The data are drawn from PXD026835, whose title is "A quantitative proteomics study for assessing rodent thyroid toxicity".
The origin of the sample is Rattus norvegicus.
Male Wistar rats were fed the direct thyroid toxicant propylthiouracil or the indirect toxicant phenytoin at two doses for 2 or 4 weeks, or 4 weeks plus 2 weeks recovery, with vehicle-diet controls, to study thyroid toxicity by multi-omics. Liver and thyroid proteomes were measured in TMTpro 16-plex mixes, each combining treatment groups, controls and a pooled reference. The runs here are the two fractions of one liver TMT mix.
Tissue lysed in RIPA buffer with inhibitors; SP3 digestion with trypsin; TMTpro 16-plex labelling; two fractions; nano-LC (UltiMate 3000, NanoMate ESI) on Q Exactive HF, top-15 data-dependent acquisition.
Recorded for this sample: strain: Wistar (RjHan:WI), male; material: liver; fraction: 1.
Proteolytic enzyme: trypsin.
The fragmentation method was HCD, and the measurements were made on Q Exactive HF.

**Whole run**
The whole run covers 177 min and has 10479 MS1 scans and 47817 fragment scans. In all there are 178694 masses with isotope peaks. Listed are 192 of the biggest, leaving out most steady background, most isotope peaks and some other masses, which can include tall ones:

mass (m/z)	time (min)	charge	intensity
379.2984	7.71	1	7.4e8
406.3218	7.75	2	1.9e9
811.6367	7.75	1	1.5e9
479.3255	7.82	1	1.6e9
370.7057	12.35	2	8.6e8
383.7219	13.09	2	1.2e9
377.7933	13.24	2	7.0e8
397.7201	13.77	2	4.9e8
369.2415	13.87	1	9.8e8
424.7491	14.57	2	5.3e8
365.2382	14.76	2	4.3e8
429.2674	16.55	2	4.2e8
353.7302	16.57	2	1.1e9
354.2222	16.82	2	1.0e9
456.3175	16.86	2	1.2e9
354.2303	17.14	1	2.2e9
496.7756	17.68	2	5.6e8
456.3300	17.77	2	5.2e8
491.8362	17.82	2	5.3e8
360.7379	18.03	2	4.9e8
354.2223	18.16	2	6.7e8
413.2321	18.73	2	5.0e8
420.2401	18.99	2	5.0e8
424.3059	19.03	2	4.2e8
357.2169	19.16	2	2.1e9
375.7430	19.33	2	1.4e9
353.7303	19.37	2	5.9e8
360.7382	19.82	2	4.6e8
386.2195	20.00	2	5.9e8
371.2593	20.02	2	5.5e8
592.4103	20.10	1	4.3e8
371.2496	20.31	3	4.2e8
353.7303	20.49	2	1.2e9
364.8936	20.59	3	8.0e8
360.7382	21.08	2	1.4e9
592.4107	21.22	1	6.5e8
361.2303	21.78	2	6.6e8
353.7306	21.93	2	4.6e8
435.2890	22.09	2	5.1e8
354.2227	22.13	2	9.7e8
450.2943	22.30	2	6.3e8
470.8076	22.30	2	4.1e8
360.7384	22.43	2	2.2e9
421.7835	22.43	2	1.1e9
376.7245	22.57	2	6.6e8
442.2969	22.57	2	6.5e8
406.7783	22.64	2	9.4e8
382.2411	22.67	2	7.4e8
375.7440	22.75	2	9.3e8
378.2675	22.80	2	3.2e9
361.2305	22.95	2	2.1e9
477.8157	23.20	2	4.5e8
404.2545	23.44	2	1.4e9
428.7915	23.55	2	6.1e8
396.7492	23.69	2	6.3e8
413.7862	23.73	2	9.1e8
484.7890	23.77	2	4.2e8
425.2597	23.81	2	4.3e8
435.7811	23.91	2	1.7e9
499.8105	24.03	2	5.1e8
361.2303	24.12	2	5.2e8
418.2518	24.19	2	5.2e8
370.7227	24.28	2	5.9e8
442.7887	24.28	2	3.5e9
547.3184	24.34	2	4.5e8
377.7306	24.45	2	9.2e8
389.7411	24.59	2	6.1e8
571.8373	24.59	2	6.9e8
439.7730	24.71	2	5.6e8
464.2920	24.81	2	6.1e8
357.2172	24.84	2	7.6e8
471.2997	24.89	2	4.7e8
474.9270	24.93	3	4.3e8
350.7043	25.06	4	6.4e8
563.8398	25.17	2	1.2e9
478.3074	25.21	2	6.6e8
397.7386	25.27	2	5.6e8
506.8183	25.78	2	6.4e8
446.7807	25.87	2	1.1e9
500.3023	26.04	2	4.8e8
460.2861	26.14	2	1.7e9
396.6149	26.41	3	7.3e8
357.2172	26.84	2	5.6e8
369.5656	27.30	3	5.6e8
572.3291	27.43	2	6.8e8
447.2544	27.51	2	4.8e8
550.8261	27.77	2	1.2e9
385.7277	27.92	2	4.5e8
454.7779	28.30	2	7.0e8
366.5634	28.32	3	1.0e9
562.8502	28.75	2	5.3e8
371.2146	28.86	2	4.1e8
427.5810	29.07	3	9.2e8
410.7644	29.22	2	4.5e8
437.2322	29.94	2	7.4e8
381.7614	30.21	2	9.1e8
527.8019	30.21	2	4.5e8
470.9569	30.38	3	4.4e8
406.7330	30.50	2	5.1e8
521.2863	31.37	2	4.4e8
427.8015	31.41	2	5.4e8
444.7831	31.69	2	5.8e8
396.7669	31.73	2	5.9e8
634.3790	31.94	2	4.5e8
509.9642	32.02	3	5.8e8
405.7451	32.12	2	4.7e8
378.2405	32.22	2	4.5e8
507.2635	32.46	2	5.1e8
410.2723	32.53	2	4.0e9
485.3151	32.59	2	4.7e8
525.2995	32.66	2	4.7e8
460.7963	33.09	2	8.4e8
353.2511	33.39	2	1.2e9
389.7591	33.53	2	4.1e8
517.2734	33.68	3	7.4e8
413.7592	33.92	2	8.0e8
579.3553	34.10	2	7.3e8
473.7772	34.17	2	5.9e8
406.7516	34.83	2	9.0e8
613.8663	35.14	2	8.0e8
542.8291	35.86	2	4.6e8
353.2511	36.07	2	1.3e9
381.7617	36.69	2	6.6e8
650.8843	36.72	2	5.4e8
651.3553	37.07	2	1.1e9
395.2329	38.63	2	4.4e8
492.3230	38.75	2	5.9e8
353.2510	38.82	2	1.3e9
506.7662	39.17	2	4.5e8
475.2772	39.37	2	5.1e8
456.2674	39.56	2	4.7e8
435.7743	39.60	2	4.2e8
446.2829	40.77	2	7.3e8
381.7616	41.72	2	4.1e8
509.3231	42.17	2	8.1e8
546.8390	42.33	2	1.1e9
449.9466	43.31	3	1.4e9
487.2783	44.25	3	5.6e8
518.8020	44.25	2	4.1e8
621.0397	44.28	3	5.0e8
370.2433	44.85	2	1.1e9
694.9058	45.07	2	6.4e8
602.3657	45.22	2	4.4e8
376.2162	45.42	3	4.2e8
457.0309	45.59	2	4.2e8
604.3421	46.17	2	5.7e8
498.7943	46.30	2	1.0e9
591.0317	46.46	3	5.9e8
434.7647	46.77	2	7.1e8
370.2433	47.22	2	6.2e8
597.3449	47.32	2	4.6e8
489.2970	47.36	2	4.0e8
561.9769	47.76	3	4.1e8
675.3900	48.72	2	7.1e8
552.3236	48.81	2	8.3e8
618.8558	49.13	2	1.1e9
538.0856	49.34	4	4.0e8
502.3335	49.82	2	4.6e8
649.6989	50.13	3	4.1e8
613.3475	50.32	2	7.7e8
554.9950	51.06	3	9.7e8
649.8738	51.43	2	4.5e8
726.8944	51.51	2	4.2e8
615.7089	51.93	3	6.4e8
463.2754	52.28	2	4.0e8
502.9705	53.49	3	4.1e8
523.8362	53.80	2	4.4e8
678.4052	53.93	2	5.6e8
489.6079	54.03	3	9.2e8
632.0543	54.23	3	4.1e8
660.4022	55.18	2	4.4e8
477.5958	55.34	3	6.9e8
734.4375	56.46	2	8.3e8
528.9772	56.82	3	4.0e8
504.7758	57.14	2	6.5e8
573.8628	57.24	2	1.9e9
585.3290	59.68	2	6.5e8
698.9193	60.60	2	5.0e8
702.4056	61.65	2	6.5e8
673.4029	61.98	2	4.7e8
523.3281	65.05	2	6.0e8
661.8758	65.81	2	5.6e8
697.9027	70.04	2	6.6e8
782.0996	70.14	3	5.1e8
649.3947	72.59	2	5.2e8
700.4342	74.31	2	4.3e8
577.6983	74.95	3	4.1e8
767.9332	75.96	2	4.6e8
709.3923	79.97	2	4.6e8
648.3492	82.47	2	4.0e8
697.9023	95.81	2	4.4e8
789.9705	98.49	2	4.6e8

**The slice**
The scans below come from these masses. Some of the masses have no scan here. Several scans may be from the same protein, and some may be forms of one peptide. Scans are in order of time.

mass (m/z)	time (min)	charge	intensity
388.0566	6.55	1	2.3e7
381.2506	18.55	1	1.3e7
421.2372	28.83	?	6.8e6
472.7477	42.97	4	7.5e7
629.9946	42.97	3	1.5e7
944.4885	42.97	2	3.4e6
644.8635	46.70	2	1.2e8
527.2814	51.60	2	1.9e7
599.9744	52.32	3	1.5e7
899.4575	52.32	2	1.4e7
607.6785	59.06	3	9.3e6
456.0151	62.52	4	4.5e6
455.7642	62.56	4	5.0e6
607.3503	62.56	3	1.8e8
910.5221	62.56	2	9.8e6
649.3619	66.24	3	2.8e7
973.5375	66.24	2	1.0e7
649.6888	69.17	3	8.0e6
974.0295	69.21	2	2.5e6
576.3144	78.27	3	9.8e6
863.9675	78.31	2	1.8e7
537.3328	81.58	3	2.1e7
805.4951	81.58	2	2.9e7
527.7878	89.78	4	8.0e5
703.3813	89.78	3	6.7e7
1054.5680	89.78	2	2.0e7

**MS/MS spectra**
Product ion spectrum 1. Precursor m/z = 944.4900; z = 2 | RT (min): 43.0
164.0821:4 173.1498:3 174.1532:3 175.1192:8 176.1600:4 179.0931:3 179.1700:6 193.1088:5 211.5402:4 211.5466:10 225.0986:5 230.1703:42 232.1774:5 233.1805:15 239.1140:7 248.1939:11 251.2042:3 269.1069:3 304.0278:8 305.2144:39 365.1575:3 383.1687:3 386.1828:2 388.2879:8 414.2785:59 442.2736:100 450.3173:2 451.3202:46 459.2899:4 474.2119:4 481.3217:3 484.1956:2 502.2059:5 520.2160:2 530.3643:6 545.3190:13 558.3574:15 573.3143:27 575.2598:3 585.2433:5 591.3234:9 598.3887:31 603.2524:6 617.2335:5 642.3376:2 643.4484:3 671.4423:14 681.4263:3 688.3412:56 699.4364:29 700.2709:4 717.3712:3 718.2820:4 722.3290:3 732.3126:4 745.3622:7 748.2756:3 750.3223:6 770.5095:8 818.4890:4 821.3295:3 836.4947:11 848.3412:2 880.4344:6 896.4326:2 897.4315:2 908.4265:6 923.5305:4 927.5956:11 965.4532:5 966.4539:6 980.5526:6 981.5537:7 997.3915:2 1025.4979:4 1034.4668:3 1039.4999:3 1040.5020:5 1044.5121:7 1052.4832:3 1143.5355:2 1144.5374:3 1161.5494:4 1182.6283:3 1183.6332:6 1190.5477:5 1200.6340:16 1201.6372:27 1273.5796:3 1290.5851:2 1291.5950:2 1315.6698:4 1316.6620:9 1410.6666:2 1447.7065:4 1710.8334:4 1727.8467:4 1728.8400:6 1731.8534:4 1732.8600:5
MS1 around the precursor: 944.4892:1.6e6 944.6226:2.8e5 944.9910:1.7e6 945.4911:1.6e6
Peptide matches:
* [TMTpro]-HMN[Deamidated]GYGSHTFK[TMTpro] [99%]
Peak annotations:
451.3202  y1
598.3887  y2
699.4364  y3
836.4947  y4
923.5305  y5
980.5526  y6
1200.6340  y8
1315.6698  y9
442.2736  b1
573.3143  b2
688.3412  b3
745.3622  b4
908.4265  b5
965.4532  b6
1052.4832  b7
1290.5851  b9
681.4263  y3-H2O
818.4890  y4-H2O
1182.6283  y8-H2O
1034.4668  b7-H2O
414.2785  a1
545.3190  a2
717.3712  a4
880.4344  a5
225.0986  internal SH
239.1140  internal HT
383.1687  internal GSHT
386.1828  internal HTF
305.2144  intact tag
966.4539  b6 iso1
981.5537  y6 iso1
1291.5950  b9 iso1

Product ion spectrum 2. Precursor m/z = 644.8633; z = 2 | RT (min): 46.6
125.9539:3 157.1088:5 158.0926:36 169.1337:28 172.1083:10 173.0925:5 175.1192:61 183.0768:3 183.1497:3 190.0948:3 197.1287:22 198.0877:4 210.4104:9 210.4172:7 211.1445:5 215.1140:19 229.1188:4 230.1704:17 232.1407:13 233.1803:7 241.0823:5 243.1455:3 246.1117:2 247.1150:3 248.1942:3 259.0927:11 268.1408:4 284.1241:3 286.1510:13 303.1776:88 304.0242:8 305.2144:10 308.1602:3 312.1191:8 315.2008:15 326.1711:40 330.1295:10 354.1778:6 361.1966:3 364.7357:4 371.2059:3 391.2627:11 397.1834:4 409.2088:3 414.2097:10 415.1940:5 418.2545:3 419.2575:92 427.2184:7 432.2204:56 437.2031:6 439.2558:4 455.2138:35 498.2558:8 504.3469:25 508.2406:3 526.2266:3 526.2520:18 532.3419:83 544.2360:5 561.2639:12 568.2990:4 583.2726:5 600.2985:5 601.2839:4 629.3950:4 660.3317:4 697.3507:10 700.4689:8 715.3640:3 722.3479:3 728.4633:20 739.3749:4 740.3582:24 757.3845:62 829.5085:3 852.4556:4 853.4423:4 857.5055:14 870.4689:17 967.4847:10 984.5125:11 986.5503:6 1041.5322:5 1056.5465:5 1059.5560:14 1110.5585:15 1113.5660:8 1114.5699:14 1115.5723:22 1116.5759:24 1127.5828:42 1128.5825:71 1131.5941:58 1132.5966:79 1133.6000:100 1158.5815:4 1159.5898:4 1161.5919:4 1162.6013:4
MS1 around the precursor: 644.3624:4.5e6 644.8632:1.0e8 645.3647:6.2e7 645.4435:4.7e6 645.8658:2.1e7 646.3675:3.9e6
Peptide matches:
* [TMTpro]-NLPVEEAGR [99%]
Peak annotations:
175.1192  y1
232.1407  y2
303.1776  y3
432.2204  y4
561.2639  y5
660.3317  y6
757.3845  y7
870.4689  y8
419.2575  b1
532.3419  b2
629.3950  b3
728.4633  b4
857.5055  b5
986.5503  b6
157.1088  y1-H2O
158.0926  y1-NH3
215.1140  y2-NH3
286.1510  y3-NH3
414.2097  y4-H2O
415.1940  y4-NH3
544.2360  y5-NH3
739.3749  y7-H2O
740.3582  y7-NH3
852.4556  y8-H2O
853.4423  y8-NH3
391.2627  a1
504.3469  a2
700.4689  a4
829.5085  a5
169.1337  internal PV-CO
183.1497  internal LP-CO
197.1287  internal PV
211.1445  internal LP
229.1188  internal VE
241.0823  internal EE-H2O
259.0927  internal EE
308.1602  internal PVE-H2O
312.1191  internal EEA-H2O
326.1711  internal PVE
330.1295  internal EEA
439.2558  internal LPVE
455.2138  internal PVEE
526.2520  internal PVEEA
583.2726  internal PVEEAG
305.2144  intact tag

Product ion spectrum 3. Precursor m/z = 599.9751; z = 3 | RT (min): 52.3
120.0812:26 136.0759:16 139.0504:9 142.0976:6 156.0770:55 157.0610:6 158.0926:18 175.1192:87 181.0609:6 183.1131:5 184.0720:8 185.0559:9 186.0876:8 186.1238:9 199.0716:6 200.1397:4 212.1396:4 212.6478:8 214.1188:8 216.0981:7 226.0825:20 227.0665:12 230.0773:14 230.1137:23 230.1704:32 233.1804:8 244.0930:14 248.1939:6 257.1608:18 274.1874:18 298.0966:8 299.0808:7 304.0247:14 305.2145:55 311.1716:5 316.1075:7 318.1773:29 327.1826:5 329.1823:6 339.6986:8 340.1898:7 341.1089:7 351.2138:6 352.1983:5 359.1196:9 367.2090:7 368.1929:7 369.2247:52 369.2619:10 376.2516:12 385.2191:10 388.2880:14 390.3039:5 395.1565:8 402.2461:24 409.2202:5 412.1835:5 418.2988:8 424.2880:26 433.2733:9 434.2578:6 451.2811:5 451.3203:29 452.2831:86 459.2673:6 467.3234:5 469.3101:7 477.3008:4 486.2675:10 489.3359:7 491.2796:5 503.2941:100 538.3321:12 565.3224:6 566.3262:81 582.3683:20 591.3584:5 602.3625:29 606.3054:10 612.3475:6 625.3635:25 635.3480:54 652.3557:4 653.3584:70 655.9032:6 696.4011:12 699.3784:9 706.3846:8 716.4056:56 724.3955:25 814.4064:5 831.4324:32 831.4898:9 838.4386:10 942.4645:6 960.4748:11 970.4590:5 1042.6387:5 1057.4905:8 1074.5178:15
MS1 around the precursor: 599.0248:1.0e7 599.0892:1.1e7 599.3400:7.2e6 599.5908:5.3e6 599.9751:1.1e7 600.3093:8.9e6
Peptide matches:
* [TMTpro]-FNSANEDNVTQVR [99%]
Peak annotations:
175.1192  y1
274.1874  y2
402.2461  y3
503.2941  y4
602.3625  y5
716.4056  y6
831.4324  y7
960.4748  y8
1074.5178  y9
452.2831  b1
566.3262  b2
653.3584  b3
724.3955  b4
838.4386  b5
158.0926  y1-NH3
257.1608  y2-NH3
385.2191  y3-NH3
486.2675  y4-NH3
699.3784  y6-NH3
814.4064  y7-NH3
942.4645  y8-H2O
1057.4905  y9-NH3
635.3480  b3-H2O
706.3846  b4-H2O
424.2880  a1
538.3321  a2
625.3635  a3
696.4011  a4
186.0876  internal AN
186.1238  internal NV-CO
214.1188  internal NV
216.0981  internal NE-CO
226.0825  internal NE-H2O
230.0773  internal DN
230.1137  internal TQ
244.0930  internal NE
311.1716  internal VTQ-H2O
329.1823  internal VTQ
341.1089  internal NED-H2O
359.1196  internal NED
120.0812  imm F
305.2145  intact tag

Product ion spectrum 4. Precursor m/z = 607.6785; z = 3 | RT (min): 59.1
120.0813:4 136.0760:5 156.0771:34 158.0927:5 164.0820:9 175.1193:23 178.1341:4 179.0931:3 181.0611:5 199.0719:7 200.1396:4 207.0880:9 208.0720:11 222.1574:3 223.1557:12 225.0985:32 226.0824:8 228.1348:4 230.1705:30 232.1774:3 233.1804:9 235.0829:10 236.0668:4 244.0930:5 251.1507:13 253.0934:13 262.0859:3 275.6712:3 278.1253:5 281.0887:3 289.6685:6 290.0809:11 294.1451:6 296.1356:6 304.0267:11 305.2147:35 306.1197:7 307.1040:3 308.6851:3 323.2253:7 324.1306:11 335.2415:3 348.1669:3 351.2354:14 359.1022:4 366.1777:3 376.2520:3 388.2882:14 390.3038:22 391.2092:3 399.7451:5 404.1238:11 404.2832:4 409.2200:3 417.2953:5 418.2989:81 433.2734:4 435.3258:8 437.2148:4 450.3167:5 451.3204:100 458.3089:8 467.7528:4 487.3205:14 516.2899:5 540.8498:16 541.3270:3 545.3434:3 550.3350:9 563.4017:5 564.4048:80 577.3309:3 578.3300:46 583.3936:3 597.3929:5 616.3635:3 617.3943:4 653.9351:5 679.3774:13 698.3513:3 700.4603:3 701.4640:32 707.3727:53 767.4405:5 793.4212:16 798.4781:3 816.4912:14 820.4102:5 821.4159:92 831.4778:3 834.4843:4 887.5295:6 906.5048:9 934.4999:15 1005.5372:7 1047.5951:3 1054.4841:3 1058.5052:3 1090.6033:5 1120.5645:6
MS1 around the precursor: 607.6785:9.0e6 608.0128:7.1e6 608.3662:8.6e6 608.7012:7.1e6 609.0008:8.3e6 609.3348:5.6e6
Peptide matches:
* [TMTpro]-LC[Carbamidomethyl]ENIAN[Deamidated]HLK[TMTpro] [99%]
Peak annotations:
451.3204  y1
564.4048  y2
701.4640  y3
351.2354  y3++
816.4912  y4
887.5295  y5
418.2989  b1
578.3300  b2
707.3727  b3
821.4159  b4
934.4999  b5
1005.5372  b6
1120.5645  b7
798.4781  y4-H2O
390.3038  a1
550.3350  a2
679.3774  a3
793.4212  a4
906.5048  a5
200.1396  internal NI-CO
223.1557  internal HL-CO
225.0985  internal N[Deamidated]H-CO
226.0824  internal EN-H2O
228.1348  internal NI
244.0930  internal EN
251.1507  internal HL
253.0934  internal N[Deamidated]H
262.0859  internal C[Carbamidomethyl]E-CO
290.0809  internal C[Carbamidomethyl]E
324.1306  internal AN[Deamidated]H
366.1777  internal N[Deamidated]HL
404.1238  internal C[Carbamidomethyl]EN
437.2148  internal IAN[Deamidated]H
305.2147  intact tag

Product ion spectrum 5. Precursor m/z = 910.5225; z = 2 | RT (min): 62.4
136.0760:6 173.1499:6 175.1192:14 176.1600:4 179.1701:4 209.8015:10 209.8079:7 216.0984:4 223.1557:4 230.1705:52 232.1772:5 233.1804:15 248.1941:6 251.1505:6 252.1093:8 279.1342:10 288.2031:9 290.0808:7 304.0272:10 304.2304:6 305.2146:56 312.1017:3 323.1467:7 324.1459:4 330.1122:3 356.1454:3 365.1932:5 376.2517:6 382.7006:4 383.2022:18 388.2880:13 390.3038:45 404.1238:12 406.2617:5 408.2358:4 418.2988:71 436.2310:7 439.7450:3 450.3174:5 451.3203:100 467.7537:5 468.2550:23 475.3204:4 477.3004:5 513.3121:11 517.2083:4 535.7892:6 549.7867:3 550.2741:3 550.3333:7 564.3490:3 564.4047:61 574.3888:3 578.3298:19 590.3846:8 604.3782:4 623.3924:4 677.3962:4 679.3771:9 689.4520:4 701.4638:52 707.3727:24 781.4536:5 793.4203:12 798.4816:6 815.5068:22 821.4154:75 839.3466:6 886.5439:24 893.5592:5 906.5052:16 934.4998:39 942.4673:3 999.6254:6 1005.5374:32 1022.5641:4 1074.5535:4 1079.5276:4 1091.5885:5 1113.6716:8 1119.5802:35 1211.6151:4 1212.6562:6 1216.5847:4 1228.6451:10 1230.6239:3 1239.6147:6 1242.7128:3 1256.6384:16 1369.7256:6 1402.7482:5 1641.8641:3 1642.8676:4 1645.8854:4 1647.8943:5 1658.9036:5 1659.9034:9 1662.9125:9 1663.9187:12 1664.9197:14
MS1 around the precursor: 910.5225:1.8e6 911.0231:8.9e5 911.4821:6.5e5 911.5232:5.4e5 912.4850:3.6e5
Against scan 4, the neutral mass is about 0.98 Da lighter. Shared peaks include that scan's b2, b3, b4, b5, b6, y1, y2 and y3. Shifted by that mass: that scan's b7 to 1119.5802, y4 to 815.5068, y5 to 886.5439.
Peptide matches:
* [TMTpro]-LC[Carbamidomethyl]ENIANHLK[TMTpro] [99%]
Peak annotations:
451.3203  y1
564.4047  y2
701.4638  y3
815.5068  y4
886.5439  y5
999.6254  y6
1113.6716  y7
1242.7128  y8
1402.7482  y9
418.2988  b1
578.3298  b2
707.3727  b3
821.4154  b4
934.4998  b5
1005.5374  b6
1119.5802  b7
1256.6384  b8
1369.7256  b9
798.4816  y4-NH3
1239.6147  b8-NH3
390.3038  a1
550.3333  a2
679.3771  a3
793.4203  a4
906.5052  a5
1091.5885  a7
1228.6451  a8
223.1557  internal HL-CO
251.1505  internal HL
252.1093  internal NH
290.0808  internal C[Carbamidomethyl]E
323.1467  internal ANH
365.1932  internal NHL
404.1238  internal C[Carbamidomethyl]EN
436.2310  internal IANH
517.2083  internal C[Carbamidomethyl]ENI
305.2146  intact tag

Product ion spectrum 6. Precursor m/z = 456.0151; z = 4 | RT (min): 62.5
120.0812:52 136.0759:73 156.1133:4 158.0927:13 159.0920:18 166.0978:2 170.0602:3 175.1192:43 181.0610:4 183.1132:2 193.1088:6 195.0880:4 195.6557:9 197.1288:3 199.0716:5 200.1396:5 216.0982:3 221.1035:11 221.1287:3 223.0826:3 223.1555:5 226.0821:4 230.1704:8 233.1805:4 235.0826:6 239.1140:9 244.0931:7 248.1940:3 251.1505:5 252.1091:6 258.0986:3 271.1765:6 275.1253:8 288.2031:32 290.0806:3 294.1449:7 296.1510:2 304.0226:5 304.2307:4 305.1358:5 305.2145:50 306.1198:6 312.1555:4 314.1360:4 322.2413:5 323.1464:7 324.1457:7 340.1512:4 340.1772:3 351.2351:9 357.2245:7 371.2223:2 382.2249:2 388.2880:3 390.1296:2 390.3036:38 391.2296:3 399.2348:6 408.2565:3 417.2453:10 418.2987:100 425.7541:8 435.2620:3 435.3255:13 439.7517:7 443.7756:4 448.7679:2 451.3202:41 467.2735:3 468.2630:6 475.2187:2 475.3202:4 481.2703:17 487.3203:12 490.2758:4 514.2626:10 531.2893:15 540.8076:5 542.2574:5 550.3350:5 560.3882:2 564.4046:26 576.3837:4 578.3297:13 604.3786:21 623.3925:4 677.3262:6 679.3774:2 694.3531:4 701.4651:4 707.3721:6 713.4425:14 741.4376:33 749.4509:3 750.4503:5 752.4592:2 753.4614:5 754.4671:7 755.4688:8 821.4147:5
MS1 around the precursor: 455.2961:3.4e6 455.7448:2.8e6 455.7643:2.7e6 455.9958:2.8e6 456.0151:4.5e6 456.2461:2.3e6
Peptide matches:
* [TMTpro]-LC[Carbamidomethyl]ENIANHLK[TMTpro] picked at isotope +1 [99%]
Peak annotations:
451.3202  y1
564.4046  y2
701.4651  y3
351.2351  y3++
408.2565  y4++
443.7756  y5++
418.2987  b1
578.3297  b2
707.3721  b3
821.4147  b4
435.2620  y5-NH3++
390.3036  a1
550.3350  a2
679.3774  a3
323.1464  internal ANH
305.2145  intact tag

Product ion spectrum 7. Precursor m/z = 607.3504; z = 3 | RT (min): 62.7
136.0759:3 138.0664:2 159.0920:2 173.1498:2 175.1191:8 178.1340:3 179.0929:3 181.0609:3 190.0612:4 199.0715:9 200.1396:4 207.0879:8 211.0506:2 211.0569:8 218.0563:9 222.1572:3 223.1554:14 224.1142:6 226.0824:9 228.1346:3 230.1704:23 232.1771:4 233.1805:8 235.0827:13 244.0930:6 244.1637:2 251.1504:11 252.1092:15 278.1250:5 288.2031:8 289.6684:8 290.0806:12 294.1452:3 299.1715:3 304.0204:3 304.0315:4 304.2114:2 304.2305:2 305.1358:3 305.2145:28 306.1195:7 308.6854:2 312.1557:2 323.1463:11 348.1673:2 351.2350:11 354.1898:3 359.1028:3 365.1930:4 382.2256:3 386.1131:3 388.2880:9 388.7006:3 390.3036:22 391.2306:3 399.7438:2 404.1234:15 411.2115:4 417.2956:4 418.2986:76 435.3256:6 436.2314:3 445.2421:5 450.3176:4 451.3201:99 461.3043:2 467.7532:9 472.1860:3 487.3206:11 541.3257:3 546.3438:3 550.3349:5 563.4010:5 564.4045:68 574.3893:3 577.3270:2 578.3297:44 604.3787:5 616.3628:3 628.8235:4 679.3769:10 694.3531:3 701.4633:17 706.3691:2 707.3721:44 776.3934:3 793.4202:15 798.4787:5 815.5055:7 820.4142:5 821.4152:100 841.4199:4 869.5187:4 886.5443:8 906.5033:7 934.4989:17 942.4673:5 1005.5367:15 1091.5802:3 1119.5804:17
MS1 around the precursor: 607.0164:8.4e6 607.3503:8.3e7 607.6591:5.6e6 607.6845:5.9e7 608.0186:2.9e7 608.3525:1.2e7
The same neutral mass as scan 5, at another charge and at about the same time. Recurring here: that scan's b5, b6, b7, y1, y2, y3, y4 and y5.
Peptide matches:
* [TMTpro]-LC[Carbamidomethyl]ENIANHLK[TMTpro] [99%]
Peak annotations:
451.3201  y1
564.4045  y2
701.4633  y3
351.2350  y3++
815.5055  y4
886.5443  y5
418.2986  b1
578.3297  b2
707.3721  b3
821.4152  b4
934.4989  b5
1005.5367  b6
1119.5804  b7
628.8235  b8++
798.4787  y4-NH3
399.7438  y4-NH3++
869.5187  y5-NH3
390.3036  a1
550.3349  a2
679.3769  a3
793.4202  a4
906.5033  a5
1091.5802  a7
200.1396  internal NI-CO
223.1554  internal HL-CO
224.1142  internal NH-CO
226.0824  internal EN-H2O
228.1346  internal NI
244.0930  internal EN
251.1504  internal HL
252.1092  internal NH
290.0806  internal C[Carbamidomethyl]E
299.1715  internal NIA
323.1463  internal ANH
365.1930  internal NHL
386.1131  internal C[Carbamidomethyl]EN-H2O
404.1234  internal C[Carbamidomethyl]EN
436.2314  internal IANH
305.2145  intact tag

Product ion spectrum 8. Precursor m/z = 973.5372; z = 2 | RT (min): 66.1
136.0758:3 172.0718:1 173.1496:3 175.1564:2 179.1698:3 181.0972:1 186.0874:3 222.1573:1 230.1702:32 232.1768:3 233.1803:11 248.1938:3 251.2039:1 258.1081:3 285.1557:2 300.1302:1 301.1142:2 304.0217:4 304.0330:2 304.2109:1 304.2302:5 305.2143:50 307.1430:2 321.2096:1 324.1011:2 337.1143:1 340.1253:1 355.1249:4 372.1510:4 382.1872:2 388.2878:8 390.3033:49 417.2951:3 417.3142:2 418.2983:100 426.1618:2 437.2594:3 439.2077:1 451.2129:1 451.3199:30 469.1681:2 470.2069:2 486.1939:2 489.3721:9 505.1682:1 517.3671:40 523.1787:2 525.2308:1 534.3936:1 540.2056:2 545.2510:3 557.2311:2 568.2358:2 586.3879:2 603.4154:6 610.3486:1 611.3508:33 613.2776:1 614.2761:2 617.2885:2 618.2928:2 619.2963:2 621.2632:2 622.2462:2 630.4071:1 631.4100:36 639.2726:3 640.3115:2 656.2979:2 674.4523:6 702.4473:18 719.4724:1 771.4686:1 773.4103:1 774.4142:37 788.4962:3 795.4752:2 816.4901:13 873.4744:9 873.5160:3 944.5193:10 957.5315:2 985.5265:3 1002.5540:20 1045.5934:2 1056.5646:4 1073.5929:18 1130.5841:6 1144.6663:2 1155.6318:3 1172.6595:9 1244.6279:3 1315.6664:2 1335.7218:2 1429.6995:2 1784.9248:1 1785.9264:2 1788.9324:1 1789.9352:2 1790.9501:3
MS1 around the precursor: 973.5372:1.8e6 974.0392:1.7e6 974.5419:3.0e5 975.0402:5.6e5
Peptide matches:
* [TMTpro]-LVNANGEAVYC[Carbamidomethyl]K[TMTpro] [99%]
Peak annotations:
451.3199  y1
611.3508  y2
774.4142  y3
873.4744  y4
944.5193  y5
1130.5841  y7
1244.6279  y8
1315.6664  y9
1429.6995  y10
418.2983  b1
517.3671  b2
631.4100  b3
702.4473  b4
816.4901  b5
873.5160  b6
1002.5540  b7
1073.5929  b8
1172.6595  b9
1335.7218  b10
985.5265  b7-NH3
1056.5646  b8-NH3
1155.6318  b9-NH3
390.3033  a1
489.3721  a2
603.4154  a3
674.4523  a4
788.4962  a5
1045.5934  a8
1144.6663  a9
172.0718  internal NG
186.0874  internal NA
258.1081  internal GEA
285.1557  internal VNA
300.1302  internal NAN
301.1142  internal NGE
324.1011  internal YC[Carbamidomethyl]
372.1510  internal ANGE
136.0758  imm Y
305.2143  intact tag

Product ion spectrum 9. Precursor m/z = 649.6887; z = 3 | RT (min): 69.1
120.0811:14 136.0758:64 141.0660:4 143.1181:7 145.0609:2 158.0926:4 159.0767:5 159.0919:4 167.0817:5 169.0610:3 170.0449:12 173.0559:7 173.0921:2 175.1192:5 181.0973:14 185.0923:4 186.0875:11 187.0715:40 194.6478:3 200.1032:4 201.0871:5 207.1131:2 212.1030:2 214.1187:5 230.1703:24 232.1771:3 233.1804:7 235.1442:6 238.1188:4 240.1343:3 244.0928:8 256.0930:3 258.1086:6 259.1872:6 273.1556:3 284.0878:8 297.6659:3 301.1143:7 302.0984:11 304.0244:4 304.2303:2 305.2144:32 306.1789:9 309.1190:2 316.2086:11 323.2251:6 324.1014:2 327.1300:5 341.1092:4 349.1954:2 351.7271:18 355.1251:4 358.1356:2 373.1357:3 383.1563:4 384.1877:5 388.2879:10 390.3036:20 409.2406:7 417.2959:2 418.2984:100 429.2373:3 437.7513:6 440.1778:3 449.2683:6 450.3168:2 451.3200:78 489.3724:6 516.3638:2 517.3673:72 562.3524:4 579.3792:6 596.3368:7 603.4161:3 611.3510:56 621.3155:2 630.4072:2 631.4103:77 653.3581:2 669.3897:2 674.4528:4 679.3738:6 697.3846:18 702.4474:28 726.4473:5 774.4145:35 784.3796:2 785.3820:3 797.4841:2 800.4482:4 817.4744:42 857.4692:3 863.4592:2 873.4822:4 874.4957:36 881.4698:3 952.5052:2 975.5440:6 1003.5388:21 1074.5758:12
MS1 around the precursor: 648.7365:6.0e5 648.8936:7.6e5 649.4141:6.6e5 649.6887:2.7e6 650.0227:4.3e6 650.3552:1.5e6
Relative to scan 8, this peptide measures about 0.98 Da heavier. Shared peaks include that scan's b1, b2, b3, b4, y1, y2, y3 and y4. Moved by the same mass: scan 8's b5 to 817.4744, b6 to 874.4957, b7 to 1003.5388, b8 to 1074.5758.
Peptide matches:
* [TMTpro]-LVNAN[Deamidated]GEAVYC[Carbamidomethyl]K[TMTpro] [99%]
Peak annotations:
451.3200  y1
611.3510  y2
306.1789  y2++
774.4145  y3
873.4822  y4
418.2984  b1
517.3673  b2
631.4103  b3
702.4474  b4
817.4744  b5
874.4957  b6
1003.5388  b7
1074.5758  b8
297.6659  y2-NH3++
800.4482  b5-NH3
857.4692  b6-NH3
390.3036  a1
489.3724  a2
603.4161  a3
674.4528  a4
975.5440  a7
145.0609  internal N[Deamidated]G-CO
158.0926  internal NA-CO
159.0767  internal AN[Deamidated]-CO
173.0559  internal N[Deamidated]G
173.0921  internal EA-CO
186.0875  internal NA
187.0715  internal AN[Deamidated]
201.0871  internal EA
214.1187  internal VN
244.0928  internal AN[Deamidated]G
258.1086  internal GEA
284.0878  internal N[Deamidated]GE-H2O
301.1143  internal NAN[Deamidated]
302.0984  internal N[Deamidated]GE
324.1014  internal YC[Carbamidomethyl]
358.1356  internal NAN[Deamidated]G
373.1357  internal AN[Deamidated]GE
136.0758  imm Y
305.2144  intact tag

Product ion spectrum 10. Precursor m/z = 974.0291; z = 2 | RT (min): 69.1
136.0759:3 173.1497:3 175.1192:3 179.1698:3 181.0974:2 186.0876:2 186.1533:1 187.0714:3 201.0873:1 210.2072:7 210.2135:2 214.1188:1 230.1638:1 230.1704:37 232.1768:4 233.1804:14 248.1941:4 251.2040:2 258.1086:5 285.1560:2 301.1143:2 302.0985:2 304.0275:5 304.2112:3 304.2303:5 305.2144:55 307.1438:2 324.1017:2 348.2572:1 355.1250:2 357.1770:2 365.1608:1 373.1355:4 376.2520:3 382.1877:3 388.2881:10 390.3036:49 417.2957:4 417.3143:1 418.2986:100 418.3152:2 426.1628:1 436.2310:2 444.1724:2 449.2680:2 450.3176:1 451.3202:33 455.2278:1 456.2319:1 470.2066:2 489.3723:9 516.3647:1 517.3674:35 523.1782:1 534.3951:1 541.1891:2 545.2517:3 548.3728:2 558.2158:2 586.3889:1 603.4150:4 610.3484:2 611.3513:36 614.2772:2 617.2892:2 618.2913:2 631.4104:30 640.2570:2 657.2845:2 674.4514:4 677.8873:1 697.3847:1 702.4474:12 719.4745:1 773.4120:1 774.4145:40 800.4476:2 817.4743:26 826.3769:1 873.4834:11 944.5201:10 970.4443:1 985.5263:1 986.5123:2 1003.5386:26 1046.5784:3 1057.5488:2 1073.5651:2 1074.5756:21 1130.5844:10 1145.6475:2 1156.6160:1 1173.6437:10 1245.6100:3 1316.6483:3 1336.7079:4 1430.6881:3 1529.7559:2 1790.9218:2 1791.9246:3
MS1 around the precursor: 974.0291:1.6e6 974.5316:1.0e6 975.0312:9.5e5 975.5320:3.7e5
The same neutral mass as scan 9, in a different charge state and at about the same time. Shared peaks include that scan's b4, b5, b7, b8, y1, y2, y3 and y4.
Peptide matches:
* [TMTpro]-LVNAN[Deamidated]GEAVYC[Carbamidomethyl]K[TMTpro] [99%]
Peak annotations:
451.3202  y1
611.3513  y2
774.4145  y3
873.4834  y4
944.5201  y5
1073.5651  y6
1130.5844  y7
1245.6100  y8
1316.6483  y9
1430.6881  y10
1529.7559  y11
418.2986  b1
517.3674  b2
631.4104  b3
702.4474  b4
817.4743  b5
1003.5386  b7
1074.5756  b8
1173.6437  b9
1336.7079  b10
800.4476  b5-NH3
985.5263  b7-H2O
986.5123  b7-NH3
1057.5488  b8-NH3
1156.6160  b9-NH3
390.3036  a1
489.3723  a2
603.4150  a3
674.4514  a4
1046.5784  a8
1145.6475  a9
186.0876  internal NA
187.0714  internal AN[Deamidated]
201.0873  internal EA
214.1188  internal VN
258.1086  internal GEA
285.1560  internal VNA
301.1143  internal NAN[Deamidated]
302.0985  internal N[Deamidated]GE
324.1017  internal YC[Carbamidomethyl]
357.1770  internal GEAV
373.1355  internal AN[Deamidated]GE
136.0759  imm Y
305.2144  intact tag

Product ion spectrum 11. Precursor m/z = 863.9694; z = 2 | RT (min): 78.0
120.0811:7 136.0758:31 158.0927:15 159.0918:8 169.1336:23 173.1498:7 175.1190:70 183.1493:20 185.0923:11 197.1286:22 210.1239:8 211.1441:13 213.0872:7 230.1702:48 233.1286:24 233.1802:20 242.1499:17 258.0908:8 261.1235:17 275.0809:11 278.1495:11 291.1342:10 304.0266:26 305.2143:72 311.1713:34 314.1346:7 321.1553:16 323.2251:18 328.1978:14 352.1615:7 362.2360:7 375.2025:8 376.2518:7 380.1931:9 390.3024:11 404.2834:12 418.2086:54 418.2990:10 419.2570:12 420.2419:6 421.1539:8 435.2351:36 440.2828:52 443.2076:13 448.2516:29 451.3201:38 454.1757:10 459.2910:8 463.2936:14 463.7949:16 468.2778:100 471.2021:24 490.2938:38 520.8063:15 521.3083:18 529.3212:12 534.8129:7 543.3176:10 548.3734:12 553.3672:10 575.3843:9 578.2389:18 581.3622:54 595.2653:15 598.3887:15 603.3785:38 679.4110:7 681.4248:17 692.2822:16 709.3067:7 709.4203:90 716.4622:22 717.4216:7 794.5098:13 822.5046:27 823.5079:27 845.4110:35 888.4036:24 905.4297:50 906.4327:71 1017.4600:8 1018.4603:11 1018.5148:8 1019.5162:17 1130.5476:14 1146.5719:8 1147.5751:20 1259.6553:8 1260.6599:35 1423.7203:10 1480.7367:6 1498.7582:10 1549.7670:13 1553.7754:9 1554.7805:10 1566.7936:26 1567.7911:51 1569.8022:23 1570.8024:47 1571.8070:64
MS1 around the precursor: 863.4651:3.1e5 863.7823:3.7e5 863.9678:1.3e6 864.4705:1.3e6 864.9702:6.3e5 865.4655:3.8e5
Peptide matches:
* [TMTpro]-YLQIPVNC[Carbamidomethyl]PYR [99%]
Peak annotations:
175.1190  y1
435.2351  y3
595.2653  y4
709.3067  y5
905.4297  y7
1018.5148  y8
1146.5719  y9
1259.6553  y10
468.2778  b1
581.3622  b2
709.4203  b3
822.5046  b4
158.0927  y1-NH3
321.1553  y2-NH3
418.2086  y3-NH3
578.2389  y4-NH3
692.2822  y5-NH3
888.4036  y7-NH3
440.2828  a1
553.3672  a2
681.4248  a3
794.5098  a4
311.1713  internal PVN
421.1539  internal C[Carbamidomethyl]PY
471.2021  internal PVNC[Carbamidomethyl]
136.0758  imm Y
305.2143  intact tag
823.5079  b4 iso1

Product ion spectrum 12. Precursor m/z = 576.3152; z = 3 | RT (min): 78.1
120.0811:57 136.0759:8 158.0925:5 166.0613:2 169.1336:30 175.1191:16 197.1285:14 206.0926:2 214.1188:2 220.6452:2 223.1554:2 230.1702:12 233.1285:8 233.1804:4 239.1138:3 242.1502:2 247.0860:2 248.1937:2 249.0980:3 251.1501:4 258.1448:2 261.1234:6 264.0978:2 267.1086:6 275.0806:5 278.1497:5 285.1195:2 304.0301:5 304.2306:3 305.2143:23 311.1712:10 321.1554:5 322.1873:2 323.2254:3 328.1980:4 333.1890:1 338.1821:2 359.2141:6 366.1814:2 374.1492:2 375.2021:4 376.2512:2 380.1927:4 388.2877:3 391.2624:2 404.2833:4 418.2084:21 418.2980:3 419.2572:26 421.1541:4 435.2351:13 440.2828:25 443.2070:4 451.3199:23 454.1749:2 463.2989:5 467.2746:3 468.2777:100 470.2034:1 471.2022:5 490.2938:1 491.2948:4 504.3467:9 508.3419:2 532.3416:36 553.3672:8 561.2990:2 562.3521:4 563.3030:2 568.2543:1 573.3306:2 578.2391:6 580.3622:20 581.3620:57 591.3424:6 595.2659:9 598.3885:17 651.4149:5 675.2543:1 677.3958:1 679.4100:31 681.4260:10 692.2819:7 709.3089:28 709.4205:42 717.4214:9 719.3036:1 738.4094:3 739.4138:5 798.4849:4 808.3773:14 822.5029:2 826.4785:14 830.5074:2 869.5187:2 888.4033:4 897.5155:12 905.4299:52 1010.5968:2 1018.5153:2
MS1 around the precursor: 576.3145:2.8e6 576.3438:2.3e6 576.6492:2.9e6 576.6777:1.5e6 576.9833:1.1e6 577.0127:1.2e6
Same neutral mass as scan 11, at another charge and at about the same time. Recurring here: that scan's b3, b4, y1, y3, y4, y5, y7 and y8.
Peptide matches:
* [TMTpro]-YLQIPVNC[Carbamidomethyl]PYR [99%]
Peak annotations:
175.1191  y1
338.1821  y2
435.2351  y3
595.2659  y4
709.3089  y5
808.3773  y6
905.4299  y7
1018.5153  y8
468.2777  b1
581.3620  b2
709.4205  b3
822.5029  b4
158.0925  y1-NH3
321.1554  y2-NH3
418.2084  y3-NH3
578.2391  y4-NH3
692.2819  y5-NH3
888.4033  y7-NH3
440.2828  a1
553.3672  a2
681.4260  a3
169.1336  internal PV-CO
197.1285  internal PV
214.1188  internal VN
233.1285  internal PY-CO
242.1502  internal LQ
247.0860  internal NC[Carbamidomethyl]-CO
261.1234  internal PY
275.0806  internal NC[Carbamidomethyl]
311.1712  internal PVN
374.1492  internal VNC[Carbamidomethyl]
421.1541  internal C[Carbamidomethyl]PY
471.2022  internal PVNC[Carbamidomethyl]
568.2543  internal PVNC[Carbamidomethyl]P
136.0759  imm Y
305.2143  intact tag

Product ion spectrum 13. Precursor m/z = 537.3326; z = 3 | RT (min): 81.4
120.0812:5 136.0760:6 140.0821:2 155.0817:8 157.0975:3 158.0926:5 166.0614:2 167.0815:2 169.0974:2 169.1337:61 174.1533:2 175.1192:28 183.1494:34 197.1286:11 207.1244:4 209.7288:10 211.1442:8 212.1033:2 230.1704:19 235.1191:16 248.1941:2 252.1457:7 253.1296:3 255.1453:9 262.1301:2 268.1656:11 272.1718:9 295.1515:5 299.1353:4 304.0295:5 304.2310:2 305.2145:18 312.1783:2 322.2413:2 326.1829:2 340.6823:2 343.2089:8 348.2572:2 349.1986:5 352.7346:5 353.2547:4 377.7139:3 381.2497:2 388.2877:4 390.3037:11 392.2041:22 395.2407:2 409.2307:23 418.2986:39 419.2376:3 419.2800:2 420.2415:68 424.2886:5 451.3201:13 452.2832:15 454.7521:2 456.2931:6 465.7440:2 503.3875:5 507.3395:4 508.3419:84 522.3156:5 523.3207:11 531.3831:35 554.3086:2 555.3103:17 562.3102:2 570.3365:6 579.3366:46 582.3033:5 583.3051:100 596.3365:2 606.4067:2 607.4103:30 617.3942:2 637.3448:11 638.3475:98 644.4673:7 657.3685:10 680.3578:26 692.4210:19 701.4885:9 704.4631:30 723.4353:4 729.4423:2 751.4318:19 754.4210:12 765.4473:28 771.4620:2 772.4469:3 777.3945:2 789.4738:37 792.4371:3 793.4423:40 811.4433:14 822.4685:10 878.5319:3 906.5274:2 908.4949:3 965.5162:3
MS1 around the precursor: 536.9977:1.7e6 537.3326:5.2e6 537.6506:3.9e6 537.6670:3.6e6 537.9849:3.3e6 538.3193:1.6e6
Peptide matches:
* [TMTpro]-DYPLIPVGK[TMTpro] [99%]
Peak annotations:
451.3201  y1
508.3419  y2
607.4103  y3
704.4631  y4
352.7346  y4++
420.2415  b1
583.3051  b2
680.3578  b3
793.4423  b4
906.5274  b5
555.3103  a2
765.4473  a4
878.5319  a5
136.0760  imm Y
305.2145  intact tag
Another precursor seems to contribute: [TMTpro]-LLLGPGPSNLAPR (3+, m/z 537.00): y1 175.1192, y2 272.1718, y3 343.2089, y4 456.2931, b2 531.3831, y5 570.3365, b3 644.4673, y6 657.3685, b4 701.4885, y7 754.4210, y8 811.4433, y9 908.4949, y10 965.5162

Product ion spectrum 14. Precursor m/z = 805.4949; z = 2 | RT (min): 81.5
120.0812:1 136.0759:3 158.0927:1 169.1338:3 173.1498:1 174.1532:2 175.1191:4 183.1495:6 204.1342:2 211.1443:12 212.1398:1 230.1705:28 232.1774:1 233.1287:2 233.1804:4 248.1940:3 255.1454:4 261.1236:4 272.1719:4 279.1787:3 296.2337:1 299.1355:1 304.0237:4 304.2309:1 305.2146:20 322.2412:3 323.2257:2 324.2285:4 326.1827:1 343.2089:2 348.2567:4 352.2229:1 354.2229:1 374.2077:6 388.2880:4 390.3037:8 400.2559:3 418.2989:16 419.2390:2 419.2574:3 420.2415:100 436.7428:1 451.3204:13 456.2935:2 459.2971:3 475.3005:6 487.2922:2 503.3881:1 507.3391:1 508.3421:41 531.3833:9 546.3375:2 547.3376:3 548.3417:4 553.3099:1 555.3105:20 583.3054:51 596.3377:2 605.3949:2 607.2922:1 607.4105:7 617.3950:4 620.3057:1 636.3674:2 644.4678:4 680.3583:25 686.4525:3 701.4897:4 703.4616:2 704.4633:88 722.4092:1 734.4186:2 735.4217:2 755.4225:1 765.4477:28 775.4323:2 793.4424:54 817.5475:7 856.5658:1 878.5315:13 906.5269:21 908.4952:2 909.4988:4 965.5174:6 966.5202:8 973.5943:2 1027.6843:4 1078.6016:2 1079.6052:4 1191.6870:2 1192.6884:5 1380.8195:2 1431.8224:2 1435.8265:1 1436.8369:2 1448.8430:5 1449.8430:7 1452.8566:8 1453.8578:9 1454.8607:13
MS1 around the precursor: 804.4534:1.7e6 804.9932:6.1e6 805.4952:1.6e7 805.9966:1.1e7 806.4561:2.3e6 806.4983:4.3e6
The same neutral mass as scan 13, at another charge and at about the same time. Recurring here: that scan's b2, b3, b4, b5, y1, y2, y3 and y4.
Peptide matches:
* [TMTpro]-DYPLIPVGK[TMTpro] [99%]
Peak annotations:
451.3204  y1
508.3421  y2
607.4105  y3
704.4633  y4
817.5475  y5
1027.6843  y7
420.2415  b1
583.3054  b2
680.3583  b3
793.4424  b4
906.5269  b5
686.4525  y4-H2O
775.4323  b4-H2O
555.3105  a2
765.4477  a4
878.5315  a5
183.1495  internal PL-CO
211.1443  internal PL
233.1287  internal YP-CO
261.1236  internal YP
324.2285  internal PLI
374.2077  internal YPL
487.2922  internal YPLI
136.0759  imm Y
305.2146  intact tag

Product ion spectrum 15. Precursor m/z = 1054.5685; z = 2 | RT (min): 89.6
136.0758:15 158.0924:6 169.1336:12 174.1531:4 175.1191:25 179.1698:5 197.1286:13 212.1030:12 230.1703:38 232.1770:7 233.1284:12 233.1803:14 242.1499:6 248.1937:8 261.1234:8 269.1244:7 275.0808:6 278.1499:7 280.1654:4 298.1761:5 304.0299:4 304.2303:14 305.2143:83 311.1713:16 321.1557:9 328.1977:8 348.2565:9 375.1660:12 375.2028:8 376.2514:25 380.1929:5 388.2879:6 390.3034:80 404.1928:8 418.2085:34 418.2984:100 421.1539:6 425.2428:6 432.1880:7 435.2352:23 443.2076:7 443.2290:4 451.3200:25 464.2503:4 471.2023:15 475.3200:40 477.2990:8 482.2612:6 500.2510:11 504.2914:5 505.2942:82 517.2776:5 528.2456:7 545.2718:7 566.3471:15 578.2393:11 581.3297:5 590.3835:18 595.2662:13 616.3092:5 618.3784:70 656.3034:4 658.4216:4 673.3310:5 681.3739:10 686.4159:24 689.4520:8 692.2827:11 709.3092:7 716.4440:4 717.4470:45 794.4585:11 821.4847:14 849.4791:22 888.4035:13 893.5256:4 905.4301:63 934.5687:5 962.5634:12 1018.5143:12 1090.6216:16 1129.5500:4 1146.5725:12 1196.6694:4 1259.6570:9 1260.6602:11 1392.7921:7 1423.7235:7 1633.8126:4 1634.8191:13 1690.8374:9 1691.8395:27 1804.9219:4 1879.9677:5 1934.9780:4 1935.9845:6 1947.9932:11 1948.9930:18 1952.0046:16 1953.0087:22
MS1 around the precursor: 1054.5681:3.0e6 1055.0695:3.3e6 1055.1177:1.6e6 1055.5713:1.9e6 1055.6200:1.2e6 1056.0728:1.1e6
Compared with scan 11, the neutral mass is about 381.20 Da heavier. The peaks in common include that scan's y1, y3, y4, y5, y7, y8, y9 and y10. Moved by the same mass: scan 11's b1 to 849.4791 (b5 here), b2 to 962.5634 (b6 here), b3 to 1090.6216 (b7 here).
Peptide matches:
* [TMTpro]-LGPNYLQIPVNC[Carbamidomethyl]PYR [99%]
Peak annotations:
175.1191  y1
435.2352  y3
595.2662  y4
709.3092  y5
905.4301  y7
1018.5143  y8
1146.5725  y9
1259.6570  y10
1633.8126  y13
1690.8374  y14
418.2984  b1
475.3200  b2
686.4159  b4
849.4791  b5
962.5634  b6
1090.6216  b7
158.0924  y1-NH3
321.1557  y2-NH3
418.2085  y3-NH3
578.2393  y4-NH3
692.2827  y5-NH3
888.4035  y7-NH3
1129.5500  y9-NH3
390.3034  a1
658.4216  a4
821.4847  a5
934.5687  a6
269.1244  internal GPN
311.1713  internal PVN
375.1660  internal PNY
421.1539  internal C[Carbamidomethyl]PY
432.1880  internal GPNY
471.2023  internal PVNC[Carbamidomethyl]
616.3092  internal PNYLQ
136.0758  imm Y
305.2143  intact tag
1260.6602  y10 iso1

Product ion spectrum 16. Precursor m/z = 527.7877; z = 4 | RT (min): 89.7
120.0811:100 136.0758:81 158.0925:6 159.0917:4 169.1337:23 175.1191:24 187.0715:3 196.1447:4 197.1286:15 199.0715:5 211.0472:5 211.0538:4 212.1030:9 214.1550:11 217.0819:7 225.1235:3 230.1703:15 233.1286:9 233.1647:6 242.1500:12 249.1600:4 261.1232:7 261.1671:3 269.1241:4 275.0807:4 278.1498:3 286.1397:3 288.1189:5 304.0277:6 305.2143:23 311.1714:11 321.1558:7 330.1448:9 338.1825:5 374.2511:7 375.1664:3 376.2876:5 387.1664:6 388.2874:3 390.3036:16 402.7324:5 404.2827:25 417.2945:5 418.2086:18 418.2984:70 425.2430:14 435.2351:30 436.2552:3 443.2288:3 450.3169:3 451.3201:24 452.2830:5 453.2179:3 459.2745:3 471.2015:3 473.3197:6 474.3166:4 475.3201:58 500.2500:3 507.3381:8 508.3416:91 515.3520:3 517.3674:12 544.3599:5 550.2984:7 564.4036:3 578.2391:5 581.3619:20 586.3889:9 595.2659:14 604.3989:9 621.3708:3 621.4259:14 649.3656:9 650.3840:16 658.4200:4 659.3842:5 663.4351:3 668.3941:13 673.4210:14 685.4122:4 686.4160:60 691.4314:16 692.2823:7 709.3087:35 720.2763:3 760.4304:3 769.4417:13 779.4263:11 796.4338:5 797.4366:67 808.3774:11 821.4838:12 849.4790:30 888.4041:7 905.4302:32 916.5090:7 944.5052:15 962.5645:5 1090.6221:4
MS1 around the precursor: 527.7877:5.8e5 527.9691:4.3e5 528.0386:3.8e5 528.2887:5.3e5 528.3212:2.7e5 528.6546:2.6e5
Same neutral mass as scan 15, in a different charge state and at about the same time. Shared peaks include that scan's b5, b6, b7, y1, y3, y4, y5 and y7.
Peptide matches:
* [TMTpro]-LGPNYLQIPVNC[Carbamidomethyl]PYR [99%]
Peak annotations:
175.1191  y1
338.1825  y2
435.2351  y3
595.2659  y4
709.3087  y5
808.3774  y6
905.4302  y7
453.2179  y7++
418.2984  b1
475.3201  b2
686.4160  b4
849.4790  b5
962.5645  b6
1090.6221  b7
158.0925  y1-NH3
321.1558  y2-NH3
418.2086  y3-NH3
578.2391  y4-NH3
692.2823  y5-NH3
888.4041  y7-NH3
390.3036  a1
658.4200  a4
821.4838  a5
269.1241  internal GPN
311.1714  internal PVN
375.1664  internal PNY
471.2015  internal PVNC[Carbamidomethyl]
136.0758  imm Y
305.2143  intact tag

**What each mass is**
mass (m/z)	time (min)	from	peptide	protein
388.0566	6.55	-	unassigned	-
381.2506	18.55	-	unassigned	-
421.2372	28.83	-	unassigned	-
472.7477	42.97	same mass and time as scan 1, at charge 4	[TMTpro]-HMN[Deamidated]GYGSHTFK[TMTpro]	Cat
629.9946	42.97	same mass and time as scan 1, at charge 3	[TMTpro]-HMN[Deamidated]GYGSHTFK[TMTpro]	Cat
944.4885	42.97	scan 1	[TMTpro]-HMN[Deamidated]GYGSHTFK[TMTpro]	Cat
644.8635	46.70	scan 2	[TMTpro]-NLPVEEAGR	Cat
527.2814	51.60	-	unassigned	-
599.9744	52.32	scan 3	[TMTpro]-FNSANEDNVTQVR	Cat
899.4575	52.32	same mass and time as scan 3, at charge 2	[TMTpro]-FNSANEDNVTQVR	Cat
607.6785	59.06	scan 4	[TMTpro]-LC[Carbamidomethyl]ENIAN[Deamidated]HLK[TMTpro]	Cat
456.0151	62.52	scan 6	[TMTpro]-LC[Carbamidomethyl]ENIANHLK[TMTpro] picked at isotope +1	Cat
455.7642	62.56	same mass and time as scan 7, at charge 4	[TMTpro]-LC[Carbamidomethyl]ENIANHLK[TMTpro]	Cat
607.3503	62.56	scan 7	[TMTpro]-LC[Carbamidomethyl]ENIANHLK[TMTpro]	Cat
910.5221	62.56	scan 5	[TMTpro]-LC[Carbamidomethyl]ENIANHLK[TMTpro]	Cat
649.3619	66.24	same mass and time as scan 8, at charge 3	[TMTpro]-LVNANGEAVYC[Carbamidomethyl]K[TMTpro]	Cat
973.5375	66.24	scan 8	[TMTpro]-LVNANGEAVYC[Carbamidomethyl]K[TMTpro]	Cat
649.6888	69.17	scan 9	[TMTpro]-LVNAN[Deamidated]GEAVYC[Carbamidomethyl]K[TMTpro]	Cat
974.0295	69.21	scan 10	[TMTpro]-LVNAN[Deamidated]GEAVYC[Carbamidomethyl]K[TMTpro]	Cat
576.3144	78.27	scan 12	[TMTpro]-YLQIPVNC[Carbamidomethyl]PYR	Cat
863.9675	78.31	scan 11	[TMTpro]-YLQIPVNC[Carbamidomethyl]PYR	Cat
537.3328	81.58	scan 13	[TMTpro]-DYPLIPVGK[TMTpro]	Cat
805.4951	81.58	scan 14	[TMTpro]-DYPLIPVGK[TMTpro]	Cat
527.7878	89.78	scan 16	[TMTpro]-LGPNYLQIPVNC[Carbamidomethyl]PYR	Cat
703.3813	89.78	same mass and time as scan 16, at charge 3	[TMTpro]-LGPNYLQIPVNC[Carbamidomethyl]PYR	Cat
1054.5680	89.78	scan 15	[TMTpro]-LGPNYLQIPVNC[Carbamidomethyl]PYR	Cat

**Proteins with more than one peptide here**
- Scans 1, 2, 3, 4, 5, 6, 7, 8, 9, 10, 11, 12, 13, 14, 15 and 16: 8 peptides of Catalase (Cat, P04762). These scans cover residues 211-233, 244-252, 307-315, 366-380, 432-444 and 459-468 of its 527 residues.